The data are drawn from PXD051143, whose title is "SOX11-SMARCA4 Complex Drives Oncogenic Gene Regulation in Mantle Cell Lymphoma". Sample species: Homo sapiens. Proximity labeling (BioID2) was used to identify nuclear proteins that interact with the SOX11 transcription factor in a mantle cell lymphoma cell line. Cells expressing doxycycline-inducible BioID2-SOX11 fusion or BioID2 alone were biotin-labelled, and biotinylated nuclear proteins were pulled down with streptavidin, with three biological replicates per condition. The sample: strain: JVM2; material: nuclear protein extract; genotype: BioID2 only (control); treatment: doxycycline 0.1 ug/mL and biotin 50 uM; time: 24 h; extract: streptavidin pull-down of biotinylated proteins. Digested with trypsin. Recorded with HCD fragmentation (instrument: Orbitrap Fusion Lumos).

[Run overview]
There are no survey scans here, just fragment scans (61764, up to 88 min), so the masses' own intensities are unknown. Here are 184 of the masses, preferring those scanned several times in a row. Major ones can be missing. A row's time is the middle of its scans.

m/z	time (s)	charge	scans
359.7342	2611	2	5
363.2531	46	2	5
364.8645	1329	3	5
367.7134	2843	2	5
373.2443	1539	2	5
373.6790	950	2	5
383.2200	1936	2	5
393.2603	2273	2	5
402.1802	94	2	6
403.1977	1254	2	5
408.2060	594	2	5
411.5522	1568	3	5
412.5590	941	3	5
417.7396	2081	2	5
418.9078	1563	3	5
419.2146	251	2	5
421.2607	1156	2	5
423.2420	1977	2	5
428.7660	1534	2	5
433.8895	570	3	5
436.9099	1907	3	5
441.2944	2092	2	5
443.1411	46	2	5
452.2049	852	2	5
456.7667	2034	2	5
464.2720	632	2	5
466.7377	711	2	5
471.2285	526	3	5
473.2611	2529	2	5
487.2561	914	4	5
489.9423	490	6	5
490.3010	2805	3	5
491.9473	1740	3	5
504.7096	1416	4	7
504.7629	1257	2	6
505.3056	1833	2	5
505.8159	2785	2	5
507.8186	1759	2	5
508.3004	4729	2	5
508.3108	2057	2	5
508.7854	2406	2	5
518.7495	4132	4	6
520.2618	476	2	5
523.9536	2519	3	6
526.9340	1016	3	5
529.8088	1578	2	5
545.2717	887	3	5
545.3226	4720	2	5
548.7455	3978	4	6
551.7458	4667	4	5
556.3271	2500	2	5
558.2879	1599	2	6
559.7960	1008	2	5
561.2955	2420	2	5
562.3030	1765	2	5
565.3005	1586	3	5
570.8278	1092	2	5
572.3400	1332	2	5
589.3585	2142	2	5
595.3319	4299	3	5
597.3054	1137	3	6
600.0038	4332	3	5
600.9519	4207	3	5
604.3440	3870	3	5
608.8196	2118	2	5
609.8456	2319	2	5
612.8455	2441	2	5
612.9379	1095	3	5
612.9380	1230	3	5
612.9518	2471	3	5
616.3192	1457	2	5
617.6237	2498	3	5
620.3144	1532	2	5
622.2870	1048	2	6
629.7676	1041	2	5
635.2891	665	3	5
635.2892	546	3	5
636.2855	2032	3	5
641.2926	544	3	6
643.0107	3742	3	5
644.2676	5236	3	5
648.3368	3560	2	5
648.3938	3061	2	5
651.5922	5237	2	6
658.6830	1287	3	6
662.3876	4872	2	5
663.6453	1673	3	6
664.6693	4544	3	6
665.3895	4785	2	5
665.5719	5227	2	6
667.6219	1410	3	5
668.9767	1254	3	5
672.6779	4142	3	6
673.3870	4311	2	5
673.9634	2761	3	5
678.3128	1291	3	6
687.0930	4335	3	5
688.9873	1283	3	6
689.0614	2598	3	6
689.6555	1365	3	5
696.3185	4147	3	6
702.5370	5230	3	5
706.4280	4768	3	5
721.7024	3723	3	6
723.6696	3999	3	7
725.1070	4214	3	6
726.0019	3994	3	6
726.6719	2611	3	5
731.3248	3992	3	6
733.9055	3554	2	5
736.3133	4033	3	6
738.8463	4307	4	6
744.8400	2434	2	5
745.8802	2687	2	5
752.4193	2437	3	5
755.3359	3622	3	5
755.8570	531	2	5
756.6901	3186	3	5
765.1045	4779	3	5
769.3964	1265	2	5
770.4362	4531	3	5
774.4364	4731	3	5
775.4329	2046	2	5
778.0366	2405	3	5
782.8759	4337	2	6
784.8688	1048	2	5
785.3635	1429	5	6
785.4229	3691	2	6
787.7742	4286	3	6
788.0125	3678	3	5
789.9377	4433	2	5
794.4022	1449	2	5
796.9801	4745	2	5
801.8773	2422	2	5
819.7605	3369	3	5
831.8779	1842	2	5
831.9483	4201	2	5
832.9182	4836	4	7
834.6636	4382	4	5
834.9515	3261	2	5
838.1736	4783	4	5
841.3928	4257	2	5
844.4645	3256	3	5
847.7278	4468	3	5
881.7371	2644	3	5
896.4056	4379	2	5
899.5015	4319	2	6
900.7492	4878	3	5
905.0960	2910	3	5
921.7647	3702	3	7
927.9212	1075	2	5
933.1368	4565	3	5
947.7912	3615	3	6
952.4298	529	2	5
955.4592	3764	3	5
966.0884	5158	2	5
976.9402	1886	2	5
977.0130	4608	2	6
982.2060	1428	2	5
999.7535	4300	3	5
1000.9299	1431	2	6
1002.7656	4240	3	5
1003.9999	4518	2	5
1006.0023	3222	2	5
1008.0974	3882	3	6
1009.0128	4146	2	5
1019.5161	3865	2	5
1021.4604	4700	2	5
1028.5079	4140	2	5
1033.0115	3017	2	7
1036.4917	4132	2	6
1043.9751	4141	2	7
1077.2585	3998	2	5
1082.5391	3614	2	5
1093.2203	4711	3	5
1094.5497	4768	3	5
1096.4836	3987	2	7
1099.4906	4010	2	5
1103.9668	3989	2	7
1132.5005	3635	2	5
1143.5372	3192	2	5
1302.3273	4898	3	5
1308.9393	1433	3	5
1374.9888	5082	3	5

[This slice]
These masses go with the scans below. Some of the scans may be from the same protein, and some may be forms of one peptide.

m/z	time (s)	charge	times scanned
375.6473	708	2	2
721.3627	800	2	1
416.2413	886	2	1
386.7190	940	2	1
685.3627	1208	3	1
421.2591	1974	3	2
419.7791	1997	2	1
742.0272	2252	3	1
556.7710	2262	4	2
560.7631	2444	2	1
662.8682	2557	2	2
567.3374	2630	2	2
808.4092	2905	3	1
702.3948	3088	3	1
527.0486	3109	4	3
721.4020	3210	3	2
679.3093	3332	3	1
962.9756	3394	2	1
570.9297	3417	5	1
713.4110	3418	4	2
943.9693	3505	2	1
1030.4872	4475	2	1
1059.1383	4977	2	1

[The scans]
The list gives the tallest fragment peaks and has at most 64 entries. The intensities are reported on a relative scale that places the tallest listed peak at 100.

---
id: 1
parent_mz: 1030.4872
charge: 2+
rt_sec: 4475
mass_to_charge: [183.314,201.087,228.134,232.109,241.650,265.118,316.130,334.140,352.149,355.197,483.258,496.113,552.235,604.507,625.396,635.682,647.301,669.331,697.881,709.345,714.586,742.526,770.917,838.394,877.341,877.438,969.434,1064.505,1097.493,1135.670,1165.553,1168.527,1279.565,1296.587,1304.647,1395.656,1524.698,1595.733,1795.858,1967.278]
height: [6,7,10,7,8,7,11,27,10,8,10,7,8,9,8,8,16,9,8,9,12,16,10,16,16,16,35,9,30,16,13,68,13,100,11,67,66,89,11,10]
Leading candidate: YTSIAEVQAQMEEEYLR, 99%
Ion assignments:
201.087  internal-AE
228.134  internal-VQ
265.118  b2
334.140  b3-H2O
352.149  b3
647.301  b6-H2O
709.345  y5
838.394  y6
969.434  y7
1097.493  y8
1168.527  y9
1279.565  y10-NH3
1296.587  y10
1395.656  y11
1524.698  y12
1595.733  y13
1795.858  y15

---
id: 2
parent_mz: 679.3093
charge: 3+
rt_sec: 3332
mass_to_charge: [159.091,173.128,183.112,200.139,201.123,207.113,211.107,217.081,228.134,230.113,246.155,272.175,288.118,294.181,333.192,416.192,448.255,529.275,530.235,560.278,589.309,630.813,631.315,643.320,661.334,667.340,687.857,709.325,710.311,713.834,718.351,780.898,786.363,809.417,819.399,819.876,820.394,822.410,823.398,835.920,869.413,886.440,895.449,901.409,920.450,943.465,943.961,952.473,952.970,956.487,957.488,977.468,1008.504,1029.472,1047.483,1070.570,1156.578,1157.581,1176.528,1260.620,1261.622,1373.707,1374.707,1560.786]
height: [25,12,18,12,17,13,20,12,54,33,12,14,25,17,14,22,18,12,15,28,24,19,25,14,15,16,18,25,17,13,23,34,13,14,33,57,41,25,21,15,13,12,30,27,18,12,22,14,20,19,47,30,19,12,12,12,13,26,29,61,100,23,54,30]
Leading candidate: FSYPDIHFDM[Oxidation]NLTYEK, 90%
Ion assignments:
207.113  a2
211.107  y3-H2O++
713.834  y11++
819.876  y13++
869.413  y14-CH4SO++
901.409  y14++
1029.472  y8
1176.528  y9
Likely also present: INTQWLLTSGTTEANAWK [z=3] - b2 228.134, y2 333.192, y5 589.309, b5 643.320, y6 718.351, y7 819.399, y8 920.450, y9 977.468

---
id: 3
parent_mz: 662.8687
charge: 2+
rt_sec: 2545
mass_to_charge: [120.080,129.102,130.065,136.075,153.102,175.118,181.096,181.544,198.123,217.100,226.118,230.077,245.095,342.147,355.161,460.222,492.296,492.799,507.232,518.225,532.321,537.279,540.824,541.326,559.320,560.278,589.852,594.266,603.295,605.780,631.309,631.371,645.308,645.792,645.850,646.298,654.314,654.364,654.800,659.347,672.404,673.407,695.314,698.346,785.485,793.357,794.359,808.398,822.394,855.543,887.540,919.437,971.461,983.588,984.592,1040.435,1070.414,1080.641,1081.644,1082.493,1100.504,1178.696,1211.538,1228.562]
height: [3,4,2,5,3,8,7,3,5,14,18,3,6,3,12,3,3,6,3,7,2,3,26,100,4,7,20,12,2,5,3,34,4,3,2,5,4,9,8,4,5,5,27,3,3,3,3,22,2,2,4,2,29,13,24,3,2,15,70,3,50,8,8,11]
Leading candidate: M[Oxidation]PPPTILSTVPR, 99%
Ion assignments:
175.118  y1
181.096  b2-CH4SO
217.100  a2
245.095  b2
342.147  b3
492.296  y9++
540.824  y10++
559.320  y5
672.404  y6
785.485  y7
983.588  y9
1080.641  y10

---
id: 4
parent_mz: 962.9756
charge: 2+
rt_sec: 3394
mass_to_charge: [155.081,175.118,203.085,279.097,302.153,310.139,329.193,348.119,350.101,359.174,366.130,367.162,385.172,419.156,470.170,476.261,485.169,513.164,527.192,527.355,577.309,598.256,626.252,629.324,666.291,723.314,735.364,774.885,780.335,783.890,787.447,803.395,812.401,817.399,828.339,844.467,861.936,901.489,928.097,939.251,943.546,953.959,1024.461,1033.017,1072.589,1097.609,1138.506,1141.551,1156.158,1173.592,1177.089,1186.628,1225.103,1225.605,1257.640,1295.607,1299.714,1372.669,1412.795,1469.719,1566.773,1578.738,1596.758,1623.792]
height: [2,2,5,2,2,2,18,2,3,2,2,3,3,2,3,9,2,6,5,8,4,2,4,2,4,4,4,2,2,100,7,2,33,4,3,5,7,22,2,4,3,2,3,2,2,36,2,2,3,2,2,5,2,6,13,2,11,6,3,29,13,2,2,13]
Leading candidate: MAVGPPDC[Carbamidomethyl]PVGGPLTFPGR, 99%
Ion assignments:
155.081  internal-GP
175.118  y1
203.085  b2
302.153  b3
310.139  internal-PPD
329.193  y3
359.174  b4
367.162  internal-GPPD
470.170  internal-PPDC[Carbamidomethyl]
476.261  y4
577.309  y5
629.324  y12++
666.291  internal-PPDC[Carbamidomethyl]PV
735.364  y14++
774.885  y15-H2O++
783.890  y15++
787.447  y7
803.395  y16-H2O++
812.401  y16++
828.339  b8
844.467  y8
861.936  y17++
901.489  y9
953.959  p-H2O++
1024.461  b10
1097.609  y11
1138.506  b12
1257.640  y12
1372.669  y13
1469.719  y14
1566.773  y15
1578.738  b16-H2O
1596.758  b16
1623.792  y16

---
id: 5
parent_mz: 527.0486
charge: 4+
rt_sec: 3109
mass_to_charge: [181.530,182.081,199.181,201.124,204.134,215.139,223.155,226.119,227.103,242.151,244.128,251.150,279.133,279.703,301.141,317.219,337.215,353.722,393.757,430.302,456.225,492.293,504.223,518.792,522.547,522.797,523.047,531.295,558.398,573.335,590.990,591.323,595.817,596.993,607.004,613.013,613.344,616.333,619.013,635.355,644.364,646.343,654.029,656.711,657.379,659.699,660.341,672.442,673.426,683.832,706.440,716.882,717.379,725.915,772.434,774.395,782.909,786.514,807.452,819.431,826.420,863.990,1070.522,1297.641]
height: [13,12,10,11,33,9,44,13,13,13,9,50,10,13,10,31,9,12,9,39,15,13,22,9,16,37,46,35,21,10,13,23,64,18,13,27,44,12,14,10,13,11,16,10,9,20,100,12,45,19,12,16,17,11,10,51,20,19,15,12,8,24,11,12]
Leading candidate: HLQLAIRNDEELN[Deamidated]KLLGK, 99%
Ion assignments:
204.134  y2
223.155  a2
242.151  internal-LQ
244.128  internal-N[Deamidated]K
251.150  b2
279.703  y5++
317.219  y3
337.215  y6++
393.757  y7++
430.302  y4
492.293  b4
522.547  p-H2O++++
522.797  y9++
531.295  b9++
558.398  y5
595.817  b10++
596.993  b15+++
619.013  y16+++
656.711  y17+++
660.341  b11++
673.426  y6
716.882  b12++
717.379  b12++ 13C
774.395  b13++
786.514  y7
807.452  y14++
863.990  y15++

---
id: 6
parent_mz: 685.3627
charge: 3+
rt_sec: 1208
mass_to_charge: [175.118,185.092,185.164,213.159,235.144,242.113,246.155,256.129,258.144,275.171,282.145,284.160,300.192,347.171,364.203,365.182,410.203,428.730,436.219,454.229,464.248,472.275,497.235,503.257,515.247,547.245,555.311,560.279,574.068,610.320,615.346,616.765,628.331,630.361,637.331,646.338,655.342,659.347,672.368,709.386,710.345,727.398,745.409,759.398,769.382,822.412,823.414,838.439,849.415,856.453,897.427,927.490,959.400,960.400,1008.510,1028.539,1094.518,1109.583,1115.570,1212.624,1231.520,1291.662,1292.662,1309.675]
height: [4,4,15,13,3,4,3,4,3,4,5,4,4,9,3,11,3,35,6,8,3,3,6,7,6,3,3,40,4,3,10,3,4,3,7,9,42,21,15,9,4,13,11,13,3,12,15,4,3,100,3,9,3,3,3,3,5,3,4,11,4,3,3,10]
Leading candidate: LVSTATTAPPSTAPSGPGSVQK, 99%
Ion assignments:
185.092  internal-PS
185.164  a2
213.159  b2
242.113  internal-PSG
256.129  internal-APS
258.144  y2-NH3
275.171  y2
282.145  internal-PPS
300.192  b3
428.730  y9++
454.229  internal-PPSTA
464.248  y10++
472.275  b5
555.311  b6-H2O
615.346  y6
646.338  y14-H2O++
655.342  y14++
672.368  y7
727.398  b8-H2O
745.409  b8
759.398  y8
838.439  y9-H2O
856.453  y9
927.490  y10
1028.539  y11
1109.583  b12-H2O
1115.570  y12
1212.624  y13
1291.662  y14-H2O
1292.662  y14-H2O 13C
1309.675  y14

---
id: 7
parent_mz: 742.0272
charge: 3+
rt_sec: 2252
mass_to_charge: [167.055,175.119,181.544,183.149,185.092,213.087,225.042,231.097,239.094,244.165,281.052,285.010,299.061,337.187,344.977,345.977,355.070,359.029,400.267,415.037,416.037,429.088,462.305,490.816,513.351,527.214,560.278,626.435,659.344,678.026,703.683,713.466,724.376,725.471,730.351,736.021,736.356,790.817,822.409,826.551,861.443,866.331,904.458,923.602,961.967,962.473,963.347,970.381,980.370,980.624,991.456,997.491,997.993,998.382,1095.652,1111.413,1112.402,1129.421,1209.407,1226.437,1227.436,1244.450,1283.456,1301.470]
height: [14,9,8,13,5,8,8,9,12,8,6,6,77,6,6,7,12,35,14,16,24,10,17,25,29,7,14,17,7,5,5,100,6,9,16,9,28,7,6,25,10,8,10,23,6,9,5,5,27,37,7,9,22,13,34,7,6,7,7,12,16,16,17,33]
Leading candidate: ETADSHENNMDGPISLIRPK, 99%
Ion assignments:
213.087  b2-H2O
231.097  b2
244.165  y2
400.267  y3
462.305  y8++
490.816  y9++
513.351  y4
626.435  y5
713.466  y6
736.021  p-H2O+++
736.356  p-NH3+++
790.817  b15-H2O++
826.551  y7
866.331  b8-H2O
904.458  y16++
923.602  y8
961.967  y17++
962.473  y17++ 13C
970.381  a9
980.370  b9-H2O
980.624  y9
997.491  y18++
998.382  b9
1095.652  y10
1111.413  b10-H2O
1112.402  b10-NH3
1129.421  b10
1226.437  b11-H2O
1227.436  b11-H2O 13C
1244.450  b11
1283.456  b12-H2O
1301.470  b12

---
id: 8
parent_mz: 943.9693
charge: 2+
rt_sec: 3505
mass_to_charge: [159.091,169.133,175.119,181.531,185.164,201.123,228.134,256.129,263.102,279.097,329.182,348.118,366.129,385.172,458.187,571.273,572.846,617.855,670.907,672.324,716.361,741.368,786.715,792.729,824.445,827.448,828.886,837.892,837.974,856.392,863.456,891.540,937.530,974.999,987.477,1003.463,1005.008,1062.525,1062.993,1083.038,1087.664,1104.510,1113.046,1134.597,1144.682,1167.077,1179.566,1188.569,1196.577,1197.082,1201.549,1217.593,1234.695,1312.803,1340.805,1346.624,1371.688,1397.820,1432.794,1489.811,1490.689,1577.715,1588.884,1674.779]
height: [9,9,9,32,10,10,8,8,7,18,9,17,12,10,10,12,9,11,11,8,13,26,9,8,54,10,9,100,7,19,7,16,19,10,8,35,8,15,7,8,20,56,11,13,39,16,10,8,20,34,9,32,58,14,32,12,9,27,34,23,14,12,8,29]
Leading candidate: LVPSGSELTFDYQFQR, 99%
Ion assignments:
175.119  y1
185.164  a2
458.187  internal-PSGSE
571.273  internal-PSGSEL
741.368  y5
828.886  y14-H2O++
837.892  y14++
856.392  y6
1003.463  y7
1104.510  y8
1217.593  y9
1346.624  y10
1490.689  y12
1577.715  y13
1674.779  y14

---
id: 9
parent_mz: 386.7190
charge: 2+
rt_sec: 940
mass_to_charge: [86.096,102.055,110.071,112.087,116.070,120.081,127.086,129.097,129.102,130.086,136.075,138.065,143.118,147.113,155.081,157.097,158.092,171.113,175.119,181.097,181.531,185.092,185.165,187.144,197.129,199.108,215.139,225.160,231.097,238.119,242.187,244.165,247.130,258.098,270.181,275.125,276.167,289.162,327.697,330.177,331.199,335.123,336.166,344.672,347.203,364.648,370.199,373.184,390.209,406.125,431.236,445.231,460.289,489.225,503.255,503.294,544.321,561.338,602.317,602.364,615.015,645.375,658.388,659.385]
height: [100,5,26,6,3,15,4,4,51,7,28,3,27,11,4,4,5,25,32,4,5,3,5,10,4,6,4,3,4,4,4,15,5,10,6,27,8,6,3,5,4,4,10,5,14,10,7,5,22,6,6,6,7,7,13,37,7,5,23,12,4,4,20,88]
Leading candidate: LGVDVNR, 90%
Ion assignments:
86.096  imm(L/I)
112.087  imm(R-NH3)
143.118  a2
158.092  y1-NH3
171.113  b2
175.119  y1
242.187  a3
270.181  b3
289.162  y2
330.177  y6++
503.255  y4
Likely also present: IGVITNR [z=2] - y3 390.209, y4 503.294, y5 602.364, y6 659.385

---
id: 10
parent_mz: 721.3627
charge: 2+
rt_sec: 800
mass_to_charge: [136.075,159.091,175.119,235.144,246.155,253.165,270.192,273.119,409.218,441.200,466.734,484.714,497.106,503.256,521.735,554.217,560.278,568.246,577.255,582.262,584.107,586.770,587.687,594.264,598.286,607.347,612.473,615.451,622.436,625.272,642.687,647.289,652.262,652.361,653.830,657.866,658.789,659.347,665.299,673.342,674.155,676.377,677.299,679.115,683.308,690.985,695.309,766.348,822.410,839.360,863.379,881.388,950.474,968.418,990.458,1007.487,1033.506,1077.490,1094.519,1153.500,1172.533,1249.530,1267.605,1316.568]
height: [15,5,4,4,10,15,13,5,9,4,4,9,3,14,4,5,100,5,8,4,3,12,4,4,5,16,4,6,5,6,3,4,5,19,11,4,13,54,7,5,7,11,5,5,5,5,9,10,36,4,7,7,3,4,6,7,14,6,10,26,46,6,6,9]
Leading candidate: LRPPPDNQDAYR, 90%
Ion assignments:
136.075  imm(Y)
175.119  y1
253.165  b2-NH3
270.192  b2
409.218  y3
586.770  y10++
659.347  b6-NH3
676.377  b6
766.348  y6
1033.506  b9
1172.533  y10
1267.605  b11

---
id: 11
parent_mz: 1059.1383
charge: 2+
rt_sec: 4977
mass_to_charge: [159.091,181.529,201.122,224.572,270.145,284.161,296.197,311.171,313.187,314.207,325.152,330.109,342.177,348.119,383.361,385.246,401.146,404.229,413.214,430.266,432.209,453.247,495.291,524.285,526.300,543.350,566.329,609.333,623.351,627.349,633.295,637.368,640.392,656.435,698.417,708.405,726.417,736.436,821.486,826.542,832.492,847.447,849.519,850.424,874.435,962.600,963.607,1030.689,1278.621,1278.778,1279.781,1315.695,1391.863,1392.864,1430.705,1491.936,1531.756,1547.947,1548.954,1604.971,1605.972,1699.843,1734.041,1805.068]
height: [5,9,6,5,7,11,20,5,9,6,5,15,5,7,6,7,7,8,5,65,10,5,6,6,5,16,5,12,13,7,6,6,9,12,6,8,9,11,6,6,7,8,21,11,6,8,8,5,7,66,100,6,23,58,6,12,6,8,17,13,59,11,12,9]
Leading candidate: VTIAQGGVLPNIQAVLLPK[Carboxymethyl]K, 70%; or other, 30%
Ion assignments:
201.122  b2
296.197  b3-H2O
313.187  internal-IAQ
314.207  b3
342.177  internal-QGGV
385.246  b4
430.266  y3
453.247  internal-PNIQ
495.291  b5-H2O
524.285  internal-PNIQA
543.350  y4
609.333  b7-H2O
623.351  internal-PNIQAV
627.349  b7
656.435  y5
698.417  a8
708.405  b8-H2O
726.417  b8
821.486  b9-H2O
826.542  y7
1278.778  y11
1279.781  y11 13C
1391.863  y12
1547.947  y14
1604.971  y15

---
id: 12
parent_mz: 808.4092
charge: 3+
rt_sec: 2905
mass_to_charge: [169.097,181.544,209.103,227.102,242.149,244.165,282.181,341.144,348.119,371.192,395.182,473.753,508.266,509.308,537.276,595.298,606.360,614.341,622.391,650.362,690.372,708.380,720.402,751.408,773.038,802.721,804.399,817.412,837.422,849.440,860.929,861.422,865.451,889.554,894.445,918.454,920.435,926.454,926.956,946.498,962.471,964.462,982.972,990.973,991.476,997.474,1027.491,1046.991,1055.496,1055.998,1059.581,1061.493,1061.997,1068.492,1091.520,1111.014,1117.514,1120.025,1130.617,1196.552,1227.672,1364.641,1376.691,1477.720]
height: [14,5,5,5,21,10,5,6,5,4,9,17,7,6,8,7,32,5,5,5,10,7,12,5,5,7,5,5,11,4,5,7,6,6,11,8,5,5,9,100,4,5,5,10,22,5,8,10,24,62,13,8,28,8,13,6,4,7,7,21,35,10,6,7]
Leading candidate: AHWLSIEGC[Propionamide]QPAIPENPPPAPK, 90%
Ion assignments:
169.097  internal-PA
209.103  b2
227.102  internal-PE
244.165  y2
282.181  internal-PAI
341.144  internal-PEN
395.182  b3
473.753  y9++
508.266  b4
509.308  y5
595.298  b5
606.360  y6
614.341  y12++
690.372  b6-H2O
708.380  b6
720.402  y7
837.422  b7
849.440  y8
894.445  b8
946.498  y9
997.474  b18-H2O++
1059.581  y10
1068.492  b9
1130.617  y11
1196.552  b10
1227.672  y12
1364.641  b12
1477.720  b13

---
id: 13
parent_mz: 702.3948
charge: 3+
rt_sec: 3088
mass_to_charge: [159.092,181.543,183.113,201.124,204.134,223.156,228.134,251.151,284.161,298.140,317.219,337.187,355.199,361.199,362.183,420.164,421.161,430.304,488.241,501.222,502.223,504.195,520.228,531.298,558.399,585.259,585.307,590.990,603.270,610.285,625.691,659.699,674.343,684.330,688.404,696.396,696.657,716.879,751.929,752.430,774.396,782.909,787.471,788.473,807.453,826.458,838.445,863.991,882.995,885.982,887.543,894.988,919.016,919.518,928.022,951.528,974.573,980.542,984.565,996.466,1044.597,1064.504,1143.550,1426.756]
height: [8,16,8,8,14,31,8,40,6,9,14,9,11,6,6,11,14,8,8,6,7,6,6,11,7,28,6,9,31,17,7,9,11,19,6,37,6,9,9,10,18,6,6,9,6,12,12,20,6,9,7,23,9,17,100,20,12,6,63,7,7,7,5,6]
The same neutral mass as scan 5, in a different charge state and at about the same time. Recurring here: scan 5's b12++, b13++, y2, y3, y4, y5, y14++ and y15++.
Leading candidate: HLQLAIRNDEELN[Deamidated]KLLGK, 98%
Ion assignments:
204.134  y2
223.156  a2
251.151  b2
317.219  y3
361.199  b3-H2O
362.183  b3-NH3
430.304  y4
531.298  b9++
558.399  y5
696.396  p-H2O+++
716.879  b12++
774.396  b13++
807.453  y14++
838.445  b14++
863.991  y15++
885.982  b15-H2O++
894.988  b15++
919.016  y16-H2O++
919.518  y16-H2O++ 13C
928.022  y16++
951.528  b16++
984.565  y17++
1044.597  y9

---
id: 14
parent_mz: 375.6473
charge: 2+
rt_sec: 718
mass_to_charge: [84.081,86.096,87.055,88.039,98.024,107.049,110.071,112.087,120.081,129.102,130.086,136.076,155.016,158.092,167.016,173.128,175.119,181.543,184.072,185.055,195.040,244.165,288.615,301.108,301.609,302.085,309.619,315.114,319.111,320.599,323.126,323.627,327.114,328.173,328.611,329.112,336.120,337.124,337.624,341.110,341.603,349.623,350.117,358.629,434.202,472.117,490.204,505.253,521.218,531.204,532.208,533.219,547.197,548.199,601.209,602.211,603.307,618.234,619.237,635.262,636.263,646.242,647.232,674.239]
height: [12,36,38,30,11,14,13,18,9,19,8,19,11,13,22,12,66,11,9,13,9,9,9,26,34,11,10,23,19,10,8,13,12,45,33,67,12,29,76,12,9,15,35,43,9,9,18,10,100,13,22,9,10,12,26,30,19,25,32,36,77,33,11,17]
Leading candidate: unknown

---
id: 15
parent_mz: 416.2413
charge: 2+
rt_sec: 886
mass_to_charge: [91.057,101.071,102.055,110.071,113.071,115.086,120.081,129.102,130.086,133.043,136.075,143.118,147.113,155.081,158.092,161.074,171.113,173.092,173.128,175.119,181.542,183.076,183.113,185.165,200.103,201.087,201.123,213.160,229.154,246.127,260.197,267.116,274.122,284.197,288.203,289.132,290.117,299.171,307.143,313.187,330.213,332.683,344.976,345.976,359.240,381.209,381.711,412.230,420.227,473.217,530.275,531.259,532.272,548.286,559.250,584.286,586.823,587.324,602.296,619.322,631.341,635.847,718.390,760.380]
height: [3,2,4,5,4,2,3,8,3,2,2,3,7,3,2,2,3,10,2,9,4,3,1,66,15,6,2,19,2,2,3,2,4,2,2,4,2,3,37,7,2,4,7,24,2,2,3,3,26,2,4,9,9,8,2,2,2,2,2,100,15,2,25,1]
Leading candidate: LVAQIC[Carbamidomethyl]K, 98%
Ion assignments:
101.071  imm(Q)
129.102  y1-H2O
130.086  y1-NH3
133.043  imm(C(cam))
143.118  internal-VA-CO
147.113  y1
171.113  internal-VA
185.165  a2
200.103  internal-AQ
213.160  b2
246.127  internal-IC[Carbamidomethyl]-CO
274.122  internal-IC[Carbamidomethyl]
284.197  b3
289.132  y2-H2O
290.117  y2-NH3
299.171  internal-VAQ
307.143  y2
313.187  internal-AQI
420.227  y3
473.217  internal-AQIC[Carbamidomethyl]
530.275  y4-H2O
531.259  y4-NH3
548.286  y4
602.296  y5-NH3
619.322  y5
718.390  y6

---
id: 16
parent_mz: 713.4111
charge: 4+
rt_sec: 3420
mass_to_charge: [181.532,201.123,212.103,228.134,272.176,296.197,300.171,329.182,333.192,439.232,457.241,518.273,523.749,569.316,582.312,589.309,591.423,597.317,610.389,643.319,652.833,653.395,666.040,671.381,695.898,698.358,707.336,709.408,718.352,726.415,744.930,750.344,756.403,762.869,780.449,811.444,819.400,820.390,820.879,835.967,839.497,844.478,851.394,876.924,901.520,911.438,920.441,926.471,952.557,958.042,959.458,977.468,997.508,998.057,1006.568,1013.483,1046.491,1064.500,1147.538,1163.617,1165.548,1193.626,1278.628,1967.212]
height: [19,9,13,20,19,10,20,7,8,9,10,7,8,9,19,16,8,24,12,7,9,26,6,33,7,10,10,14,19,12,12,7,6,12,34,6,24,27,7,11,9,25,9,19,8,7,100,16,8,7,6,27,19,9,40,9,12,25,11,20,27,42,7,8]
Leading candidate: VTIAQGGVLPNIQAVLLPKKTESHHK[Lactyl], 20%; or VTIAQGGVLPNIQAVLLPKK[Lactyl]TESHHK, 10%; or VTIAQGGVLPNIQAVLLPK[Lactyl]KTESHHK, 10%; or other, 60%
The fragments leave the site open.
Ion assignments (top candidate):
201.123  b2
296.197  b3-H2O
582.312  y9++
671.381  y17+++
726.415  b8
744.930  y12++
780.449  y13++
835.967  y14-NH3++
839.497  b9
844.478  y14++
958.042  y16++
998.057  y17-NH3++
1006.568  y17++
1163.617  y9

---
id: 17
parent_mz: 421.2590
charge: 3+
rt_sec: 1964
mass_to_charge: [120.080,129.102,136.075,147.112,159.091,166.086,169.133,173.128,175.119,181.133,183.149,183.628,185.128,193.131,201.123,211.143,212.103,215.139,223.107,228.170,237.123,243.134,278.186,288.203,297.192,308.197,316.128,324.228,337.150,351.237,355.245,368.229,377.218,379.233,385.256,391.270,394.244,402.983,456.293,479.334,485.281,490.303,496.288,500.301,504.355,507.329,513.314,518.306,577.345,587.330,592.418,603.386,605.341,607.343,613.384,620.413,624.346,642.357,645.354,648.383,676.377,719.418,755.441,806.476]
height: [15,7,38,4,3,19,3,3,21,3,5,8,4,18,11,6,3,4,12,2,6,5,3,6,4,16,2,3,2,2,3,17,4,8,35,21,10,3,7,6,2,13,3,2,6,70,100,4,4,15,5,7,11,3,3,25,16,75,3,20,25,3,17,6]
Leading candidate: KAPPLLEGAPLR, 99%
Ion assignments:
175.119  y1
183.149  internal-PL-CO
193.131  y3++
211.143  internal-PL
215.139  internal-LE-CO
243.134  internal-LE
288.203  y2
297.192  b3
308.197  internal-PPL
324.228  internal-PLL
368.229  y3-NH3
377.218  b4-NH3
379.233  internal-APPL
385.256  y3
394.244  b4
456.293  y4
479.334  a5
490.303  b5-NH3
496.288  y5-NH3
507.329  b5
513.314  y5
592.418  a6
603.386  b6-NH3
607.343  internal-PPLLEG
620.413  b6
624.346  y6-H2O
642.357  y6
755.441  y7
806.476  b8

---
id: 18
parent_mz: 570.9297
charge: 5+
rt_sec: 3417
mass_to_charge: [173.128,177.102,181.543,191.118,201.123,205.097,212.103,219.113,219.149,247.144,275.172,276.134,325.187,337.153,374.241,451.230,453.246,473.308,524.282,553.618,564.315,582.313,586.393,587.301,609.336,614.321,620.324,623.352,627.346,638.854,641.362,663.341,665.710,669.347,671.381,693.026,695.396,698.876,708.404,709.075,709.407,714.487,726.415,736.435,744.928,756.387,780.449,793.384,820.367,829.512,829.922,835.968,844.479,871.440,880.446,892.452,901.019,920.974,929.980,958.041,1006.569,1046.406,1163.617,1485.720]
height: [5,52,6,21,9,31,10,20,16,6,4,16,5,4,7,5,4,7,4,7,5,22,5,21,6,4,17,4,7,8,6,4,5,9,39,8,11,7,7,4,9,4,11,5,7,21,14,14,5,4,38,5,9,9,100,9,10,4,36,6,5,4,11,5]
Leading candidate: VTIAQGGVLPNIQAVLLPKK[Lactyl]TESHHK, 15%; or VTIAQGGVLPNIQAVLLPKKTESHHK[Lactyl], 10%; or VTIAQGGVLPNIQAVLLPK[Lactyl]KTESHHK, 10%; or other, 65%
The fragments leave the site open.
Ion assignments (top candidate):
173.128  a2
201.123  b2
325.187  internal-LPN
453.246  internal-PNIQ
524.282  internal-PNIQA
582.313  y9++
609.336  b7-H2O
623.352  internal-PNIQAV
627.346  b7
638.854  y10++
671.381  y17+++
695.396  y11++
708.404  b8-H2O
709.075  y18+++
709.407  y18+++ 13C
726.415  b8
744.928  y12++
780.449  y13++
835.968  y14-NH3++
844.479  y14++
901.019  y15++
958.041  y16++
1006.569  y17++
1163.617  y9

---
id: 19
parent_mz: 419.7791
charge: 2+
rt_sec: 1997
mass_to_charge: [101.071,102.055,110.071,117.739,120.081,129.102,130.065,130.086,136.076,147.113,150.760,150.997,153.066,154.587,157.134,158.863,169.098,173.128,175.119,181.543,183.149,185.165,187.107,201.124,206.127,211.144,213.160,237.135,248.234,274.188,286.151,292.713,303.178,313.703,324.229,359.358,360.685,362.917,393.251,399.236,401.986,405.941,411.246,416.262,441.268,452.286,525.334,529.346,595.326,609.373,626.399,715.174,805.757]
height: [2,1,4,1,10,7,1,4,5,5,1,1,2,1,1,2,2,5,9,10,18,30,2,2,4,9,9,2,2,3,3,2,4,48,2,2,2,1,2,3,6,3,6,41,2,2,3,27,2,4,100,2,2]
Leading candidate: VLPIIQR, 99%
Ion assignments:
101.071  imm(Q)
175.119  y1
183.149  internal-LP-CO
185.165  a2
211.144  internal-LP
213.160  b2
286.151  y2-NH3
303.178  y2
313.703  y5++
324.229  internal-LPI
399.236  y3-NH3
416.262  y3
452.286  internal-PIIQ
529.346  y4
609.373  y5-NH3
626.399  y5

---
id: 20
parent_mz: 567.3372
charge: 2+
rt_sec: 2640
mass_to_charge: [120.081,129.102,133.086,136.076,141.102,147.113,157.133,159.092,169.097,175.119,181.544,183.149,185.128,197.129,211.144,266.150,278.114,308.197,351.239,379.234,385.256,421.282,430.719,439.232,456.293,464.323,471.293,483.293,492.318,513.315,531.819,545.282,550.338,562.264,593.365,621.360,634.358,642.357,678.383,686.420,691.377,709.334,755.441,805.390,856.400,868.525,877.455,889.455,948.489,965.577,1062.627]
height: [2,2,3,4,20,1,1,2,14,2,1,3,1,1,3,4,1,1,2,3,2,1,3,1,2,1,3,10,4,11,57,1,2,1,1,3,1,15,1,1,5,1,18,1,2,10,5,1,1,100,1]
Compared with scan 17, the neutral mass is about 128.10 Da lighter. Shared peaks include that scan's y1, y3, y4, y5, y6 and y7. Shifted by that mass: scan 17's b3 to 169.097 (b2 here), b4 to 266.150 (b3 here), b5 to 379.234 (b4 here), b6 to 492.318 (b5 here), b8 to 678.383 (b7 here).
Leading candidate: APPLLEGAPLR, 99%
Ion assignments:
141.102  a2
169.097  b2
175.119  y1
183.149  internal-PL-CO
211.144  internal-PL
266.150  b3
308.197  internal-PPL
351.239  a4
379.234  b4
385.256  y3
421.282  internal-PPLL
456.293  y4
464.323  a5
483.293  y9++
492.318  b5
513.315  y5
531.819  y10++
593.365  a6
621.360  b6
642.357  y6
678.383  b7
755.441  y7
868.525  y8
965.577  y9
1062.627  y10

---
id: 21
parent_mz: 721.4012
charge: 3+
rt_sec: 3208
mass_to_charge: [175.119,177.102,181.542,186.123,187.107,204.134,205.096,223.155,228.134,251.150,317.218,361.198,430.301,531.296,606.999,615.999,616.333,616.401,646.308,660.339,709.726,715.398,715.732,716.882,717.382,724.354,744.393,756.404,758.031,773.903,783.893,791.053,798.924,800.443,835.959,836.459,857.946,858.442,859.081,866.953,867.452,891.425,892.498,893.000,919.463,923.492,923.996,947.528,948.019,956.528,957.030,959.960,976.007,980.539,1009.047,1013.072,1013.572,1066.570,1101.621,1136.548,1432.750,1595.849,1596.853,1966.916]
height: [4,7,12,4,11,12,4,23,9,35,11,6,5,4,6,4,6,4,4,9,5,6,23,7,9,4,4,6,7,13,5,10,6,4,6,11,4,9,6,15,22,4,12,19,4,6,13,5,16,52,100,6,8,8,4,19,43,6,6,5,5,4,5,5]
Against scan 5, the neutral mass is about 57.02 Da heavier. Shared peaks include that scan's b2, b9++, b11++, b12++, y2, y3 and y4. Shifted by that mass, divided by the ion's charge: scan 5's y14++ to 835.959, y15++ to 892.498.
Leading candidate: HLQLAIRNDEELNK[Carboxymethyl]LLGK, 75%; or other, 25%
Ion assignments:
186.123  y2-H2O
187.107  y2-NH3
204.134  y2
223.155  a2
228.134  internal-LN
251.150  b2
317.218  y3
361.198  b3-H2O
430.301  y4
531.296  b9++
616.401  y5
660.339  b11++
715.398  p-H2O+++
715.732  p-NH3+++
716.882  b12++
717.382  b12++ 13C
773.903  b13++
800.443  y13++
835.959  y14++
836.459  y14++ 13C
857.946  b14-H2O++
858.442  b14-NH3++
866.953  b14++
867.452  b14++ 13C
892.498  y15++
893.000  y15++ 13C
923.492  b15++
923.996  b15++ 13C
947.528  y16-H2O++
948.019  y16-NH3++
956.528  y16++
957.030  y16++ 13C
1013.072  y17++
1013.572  y17++ 13C
1101.621  y9
1432.750  b12

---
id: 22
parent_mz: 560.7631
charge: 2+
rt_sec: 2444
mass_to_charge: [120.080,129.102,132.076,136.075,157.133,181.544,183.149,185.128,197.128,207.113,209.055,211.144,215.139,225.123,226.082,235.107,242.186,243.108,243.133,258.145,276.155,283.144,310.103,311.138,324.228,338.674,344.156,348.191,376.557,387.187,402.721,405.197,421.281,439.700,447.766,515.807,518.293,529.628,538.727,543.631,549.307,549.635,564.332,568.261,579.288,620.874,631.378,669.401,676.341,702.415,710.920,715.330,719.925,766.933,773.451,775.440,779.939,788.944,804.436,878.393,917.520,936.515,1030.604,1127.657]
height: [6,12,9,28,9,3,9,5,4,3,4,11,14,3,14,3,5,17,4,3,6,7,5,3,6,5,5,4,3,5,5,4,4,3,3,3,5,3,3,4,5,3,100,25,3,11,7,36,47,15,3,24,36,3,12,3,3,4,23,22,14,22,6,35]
Leading candidate: ELYFYEEK, 99%
Ion assignments:
120.080  imm(F)
129.102  y1-H2O
136.075  imm(Y)
215.139  a2
225.123  b2-H2O
243.133  b2
258.145  y2-H2O
276.155  y2
387.187  y3-H2O
405.197  y3
439.700  y6++
568.261  y4
715.330  y5
878.393  y6

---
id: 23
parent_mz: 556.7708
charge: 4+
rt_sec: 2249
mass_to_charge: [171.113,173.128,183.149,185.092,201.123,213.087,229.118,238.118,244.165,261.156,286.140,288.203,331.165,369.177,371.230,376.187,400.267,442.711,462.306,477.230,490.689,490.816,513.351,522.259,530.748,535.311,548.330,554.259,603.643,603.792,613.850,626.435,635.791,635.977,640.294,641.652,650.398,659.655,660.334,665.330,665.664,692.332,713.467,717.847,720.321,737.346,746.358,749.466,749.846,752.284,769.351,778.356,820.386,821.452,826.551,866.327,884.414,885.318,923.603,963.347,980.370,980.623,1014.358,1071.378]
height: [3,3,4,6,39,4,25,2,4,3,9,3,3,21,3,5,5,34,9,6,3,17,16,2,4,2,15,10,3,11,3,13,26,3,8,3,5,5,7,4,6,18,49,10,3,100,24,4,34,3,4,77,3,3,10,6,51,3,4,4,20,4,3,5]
The same neutral mass as scan 7, at another charge and at about the same time. Recurring here: scan 7's y4, y5, y6, y7, y8, y8++, y9 and y9++.
Leading candidate: ETADSHENNMDGPISLIRPK, 99%
Ion assignments:
213.087  b2-H2O
244.165  y2
400.267  y3
462.306  y8++
490.689  b9-H2O++
490.816  y9++
513.351  y4
548.330  y10++
613.850  y11++
626.435  y5
641.652  y17+++
665.330  y18+++
665.664  y18+++ 13C
713.467  y6
752.284  b7-H2O
826.551  y7
866.327  b8-H2O
923.603  y8
980.370  b9-H2O
980.623  y9
Likely also present: DIFPYSENK [z=2] - b2 229.118, y2 261.156, b3 376.187, y4 477.230, y5 640.294, y6 737.346, y7 884.414

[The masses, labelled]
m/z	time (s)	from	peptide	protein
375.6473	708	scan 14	not assigned	-
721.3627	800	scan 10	LRPPPDNQDAYR	TAF6
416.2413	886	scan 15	LVAQIC[Carbamidomethyl]K	TAF6 (or a close relative)
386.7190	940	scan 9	LGVDVNR	STRIP1
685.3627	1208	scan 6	LVSTATTAPPSTAPSGPGSVQK	TAF6
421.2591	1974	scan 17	KAPPLLEGAPLR	TAF6
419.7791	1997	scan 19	VLPIIQR	SETD2
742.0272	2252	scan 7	ETADSHENNMDGPISLIRPK	IKZF2
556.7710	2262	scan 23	ETADSHENNMDGPISLIRPK	IKZF2
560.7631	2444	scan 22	ELYFYEEK	TAF6
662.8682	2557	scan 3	M[Oxidation]PPPTILSTVPR	INO80E
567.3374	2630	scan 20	APPLLEGAPLR	TAF6
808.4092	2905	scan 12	AHWLSIEGC[Propionamide]QPAIPENPPPAPK	TAF6
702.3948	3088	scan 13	HLQLAIRNDEELN[Deamidated]KLLGK	H2AC12 (or a close relative)
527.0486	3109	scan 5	HLQLAIRNDEELN[Deamidated]KLLGK	H2AC12 (or a close relative)
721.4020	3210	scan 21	HLQLAIRNDEELNK[Carboxymethyl]LLGK (uncertain)	H2AC12 (or a close relative), if the peptide is right
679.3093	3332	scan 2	FSYPDIHFDM[Oxidation]NLTYEK	IKZF2
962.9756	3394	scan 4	MAVGPPDC[Carbamidomethyl]PVGGPLTFPGR	INO80E
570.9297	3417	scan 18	VTIAQGGVLPNIQAVLLPKK[Lactyl]TESHHK (only a guess)	H2AC12 (or a close relative), if the peptide is right
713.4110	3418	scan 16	VTIAQGGVLPNIQAVLLPKKTESHHK[Lactyl] (only a guess)	H2AC12 (or a close relative), if the peptide is right
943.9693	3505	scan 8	LVPSGSELTFDYQFQR	SETD2
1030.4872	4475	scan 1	YTSIAEVQAQMEEEYLR	STRIP1
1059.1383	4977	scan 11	VTIAQGGVLPNIQAVLLPK[Carboxymethyl]K (uncertain)	H2AC12 (or a close relative), if the peptide is right

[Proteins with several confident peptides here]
- Scans 1 and 9: 2 peptides of Striatin-interacting protein 1 (STRIP1, Q5VSL9). These scans cover residues 475-491 and 563-569 of its 837 residues.
- Scans 2, 7 and 23: 2 peptides of Zinc finger protein Helios (IKZF2, Q9UKS7). These scans cover residues 292-307 and 371-390 of its 526 residues.
- Scans 3 and 4: 2 peptides of INO80 complex subunit E (INO80E, Q8NBZ0). These scans cover residues 172-190 and 208-219 of its 244 residues.
- Scans 6, 10, 12, 15, 17, 20 and 22: 7 peptides of Transcription initiation factor TFIID subunit 6 (TAF6, P49848). These scans cover residues 103-110, 133-154, 196-207, 336-342, 438-449 and 584-605 of its 677 residues. 1 of the peptides could also come from a close relative.
- Scans 8 and 19: 2 peptides of Histone-lysine N-methyltransferase SETD2 (SETD2, Q9BYW2). These scans cover residues 1655-1670 and 1820-1826 of its 2564 residues.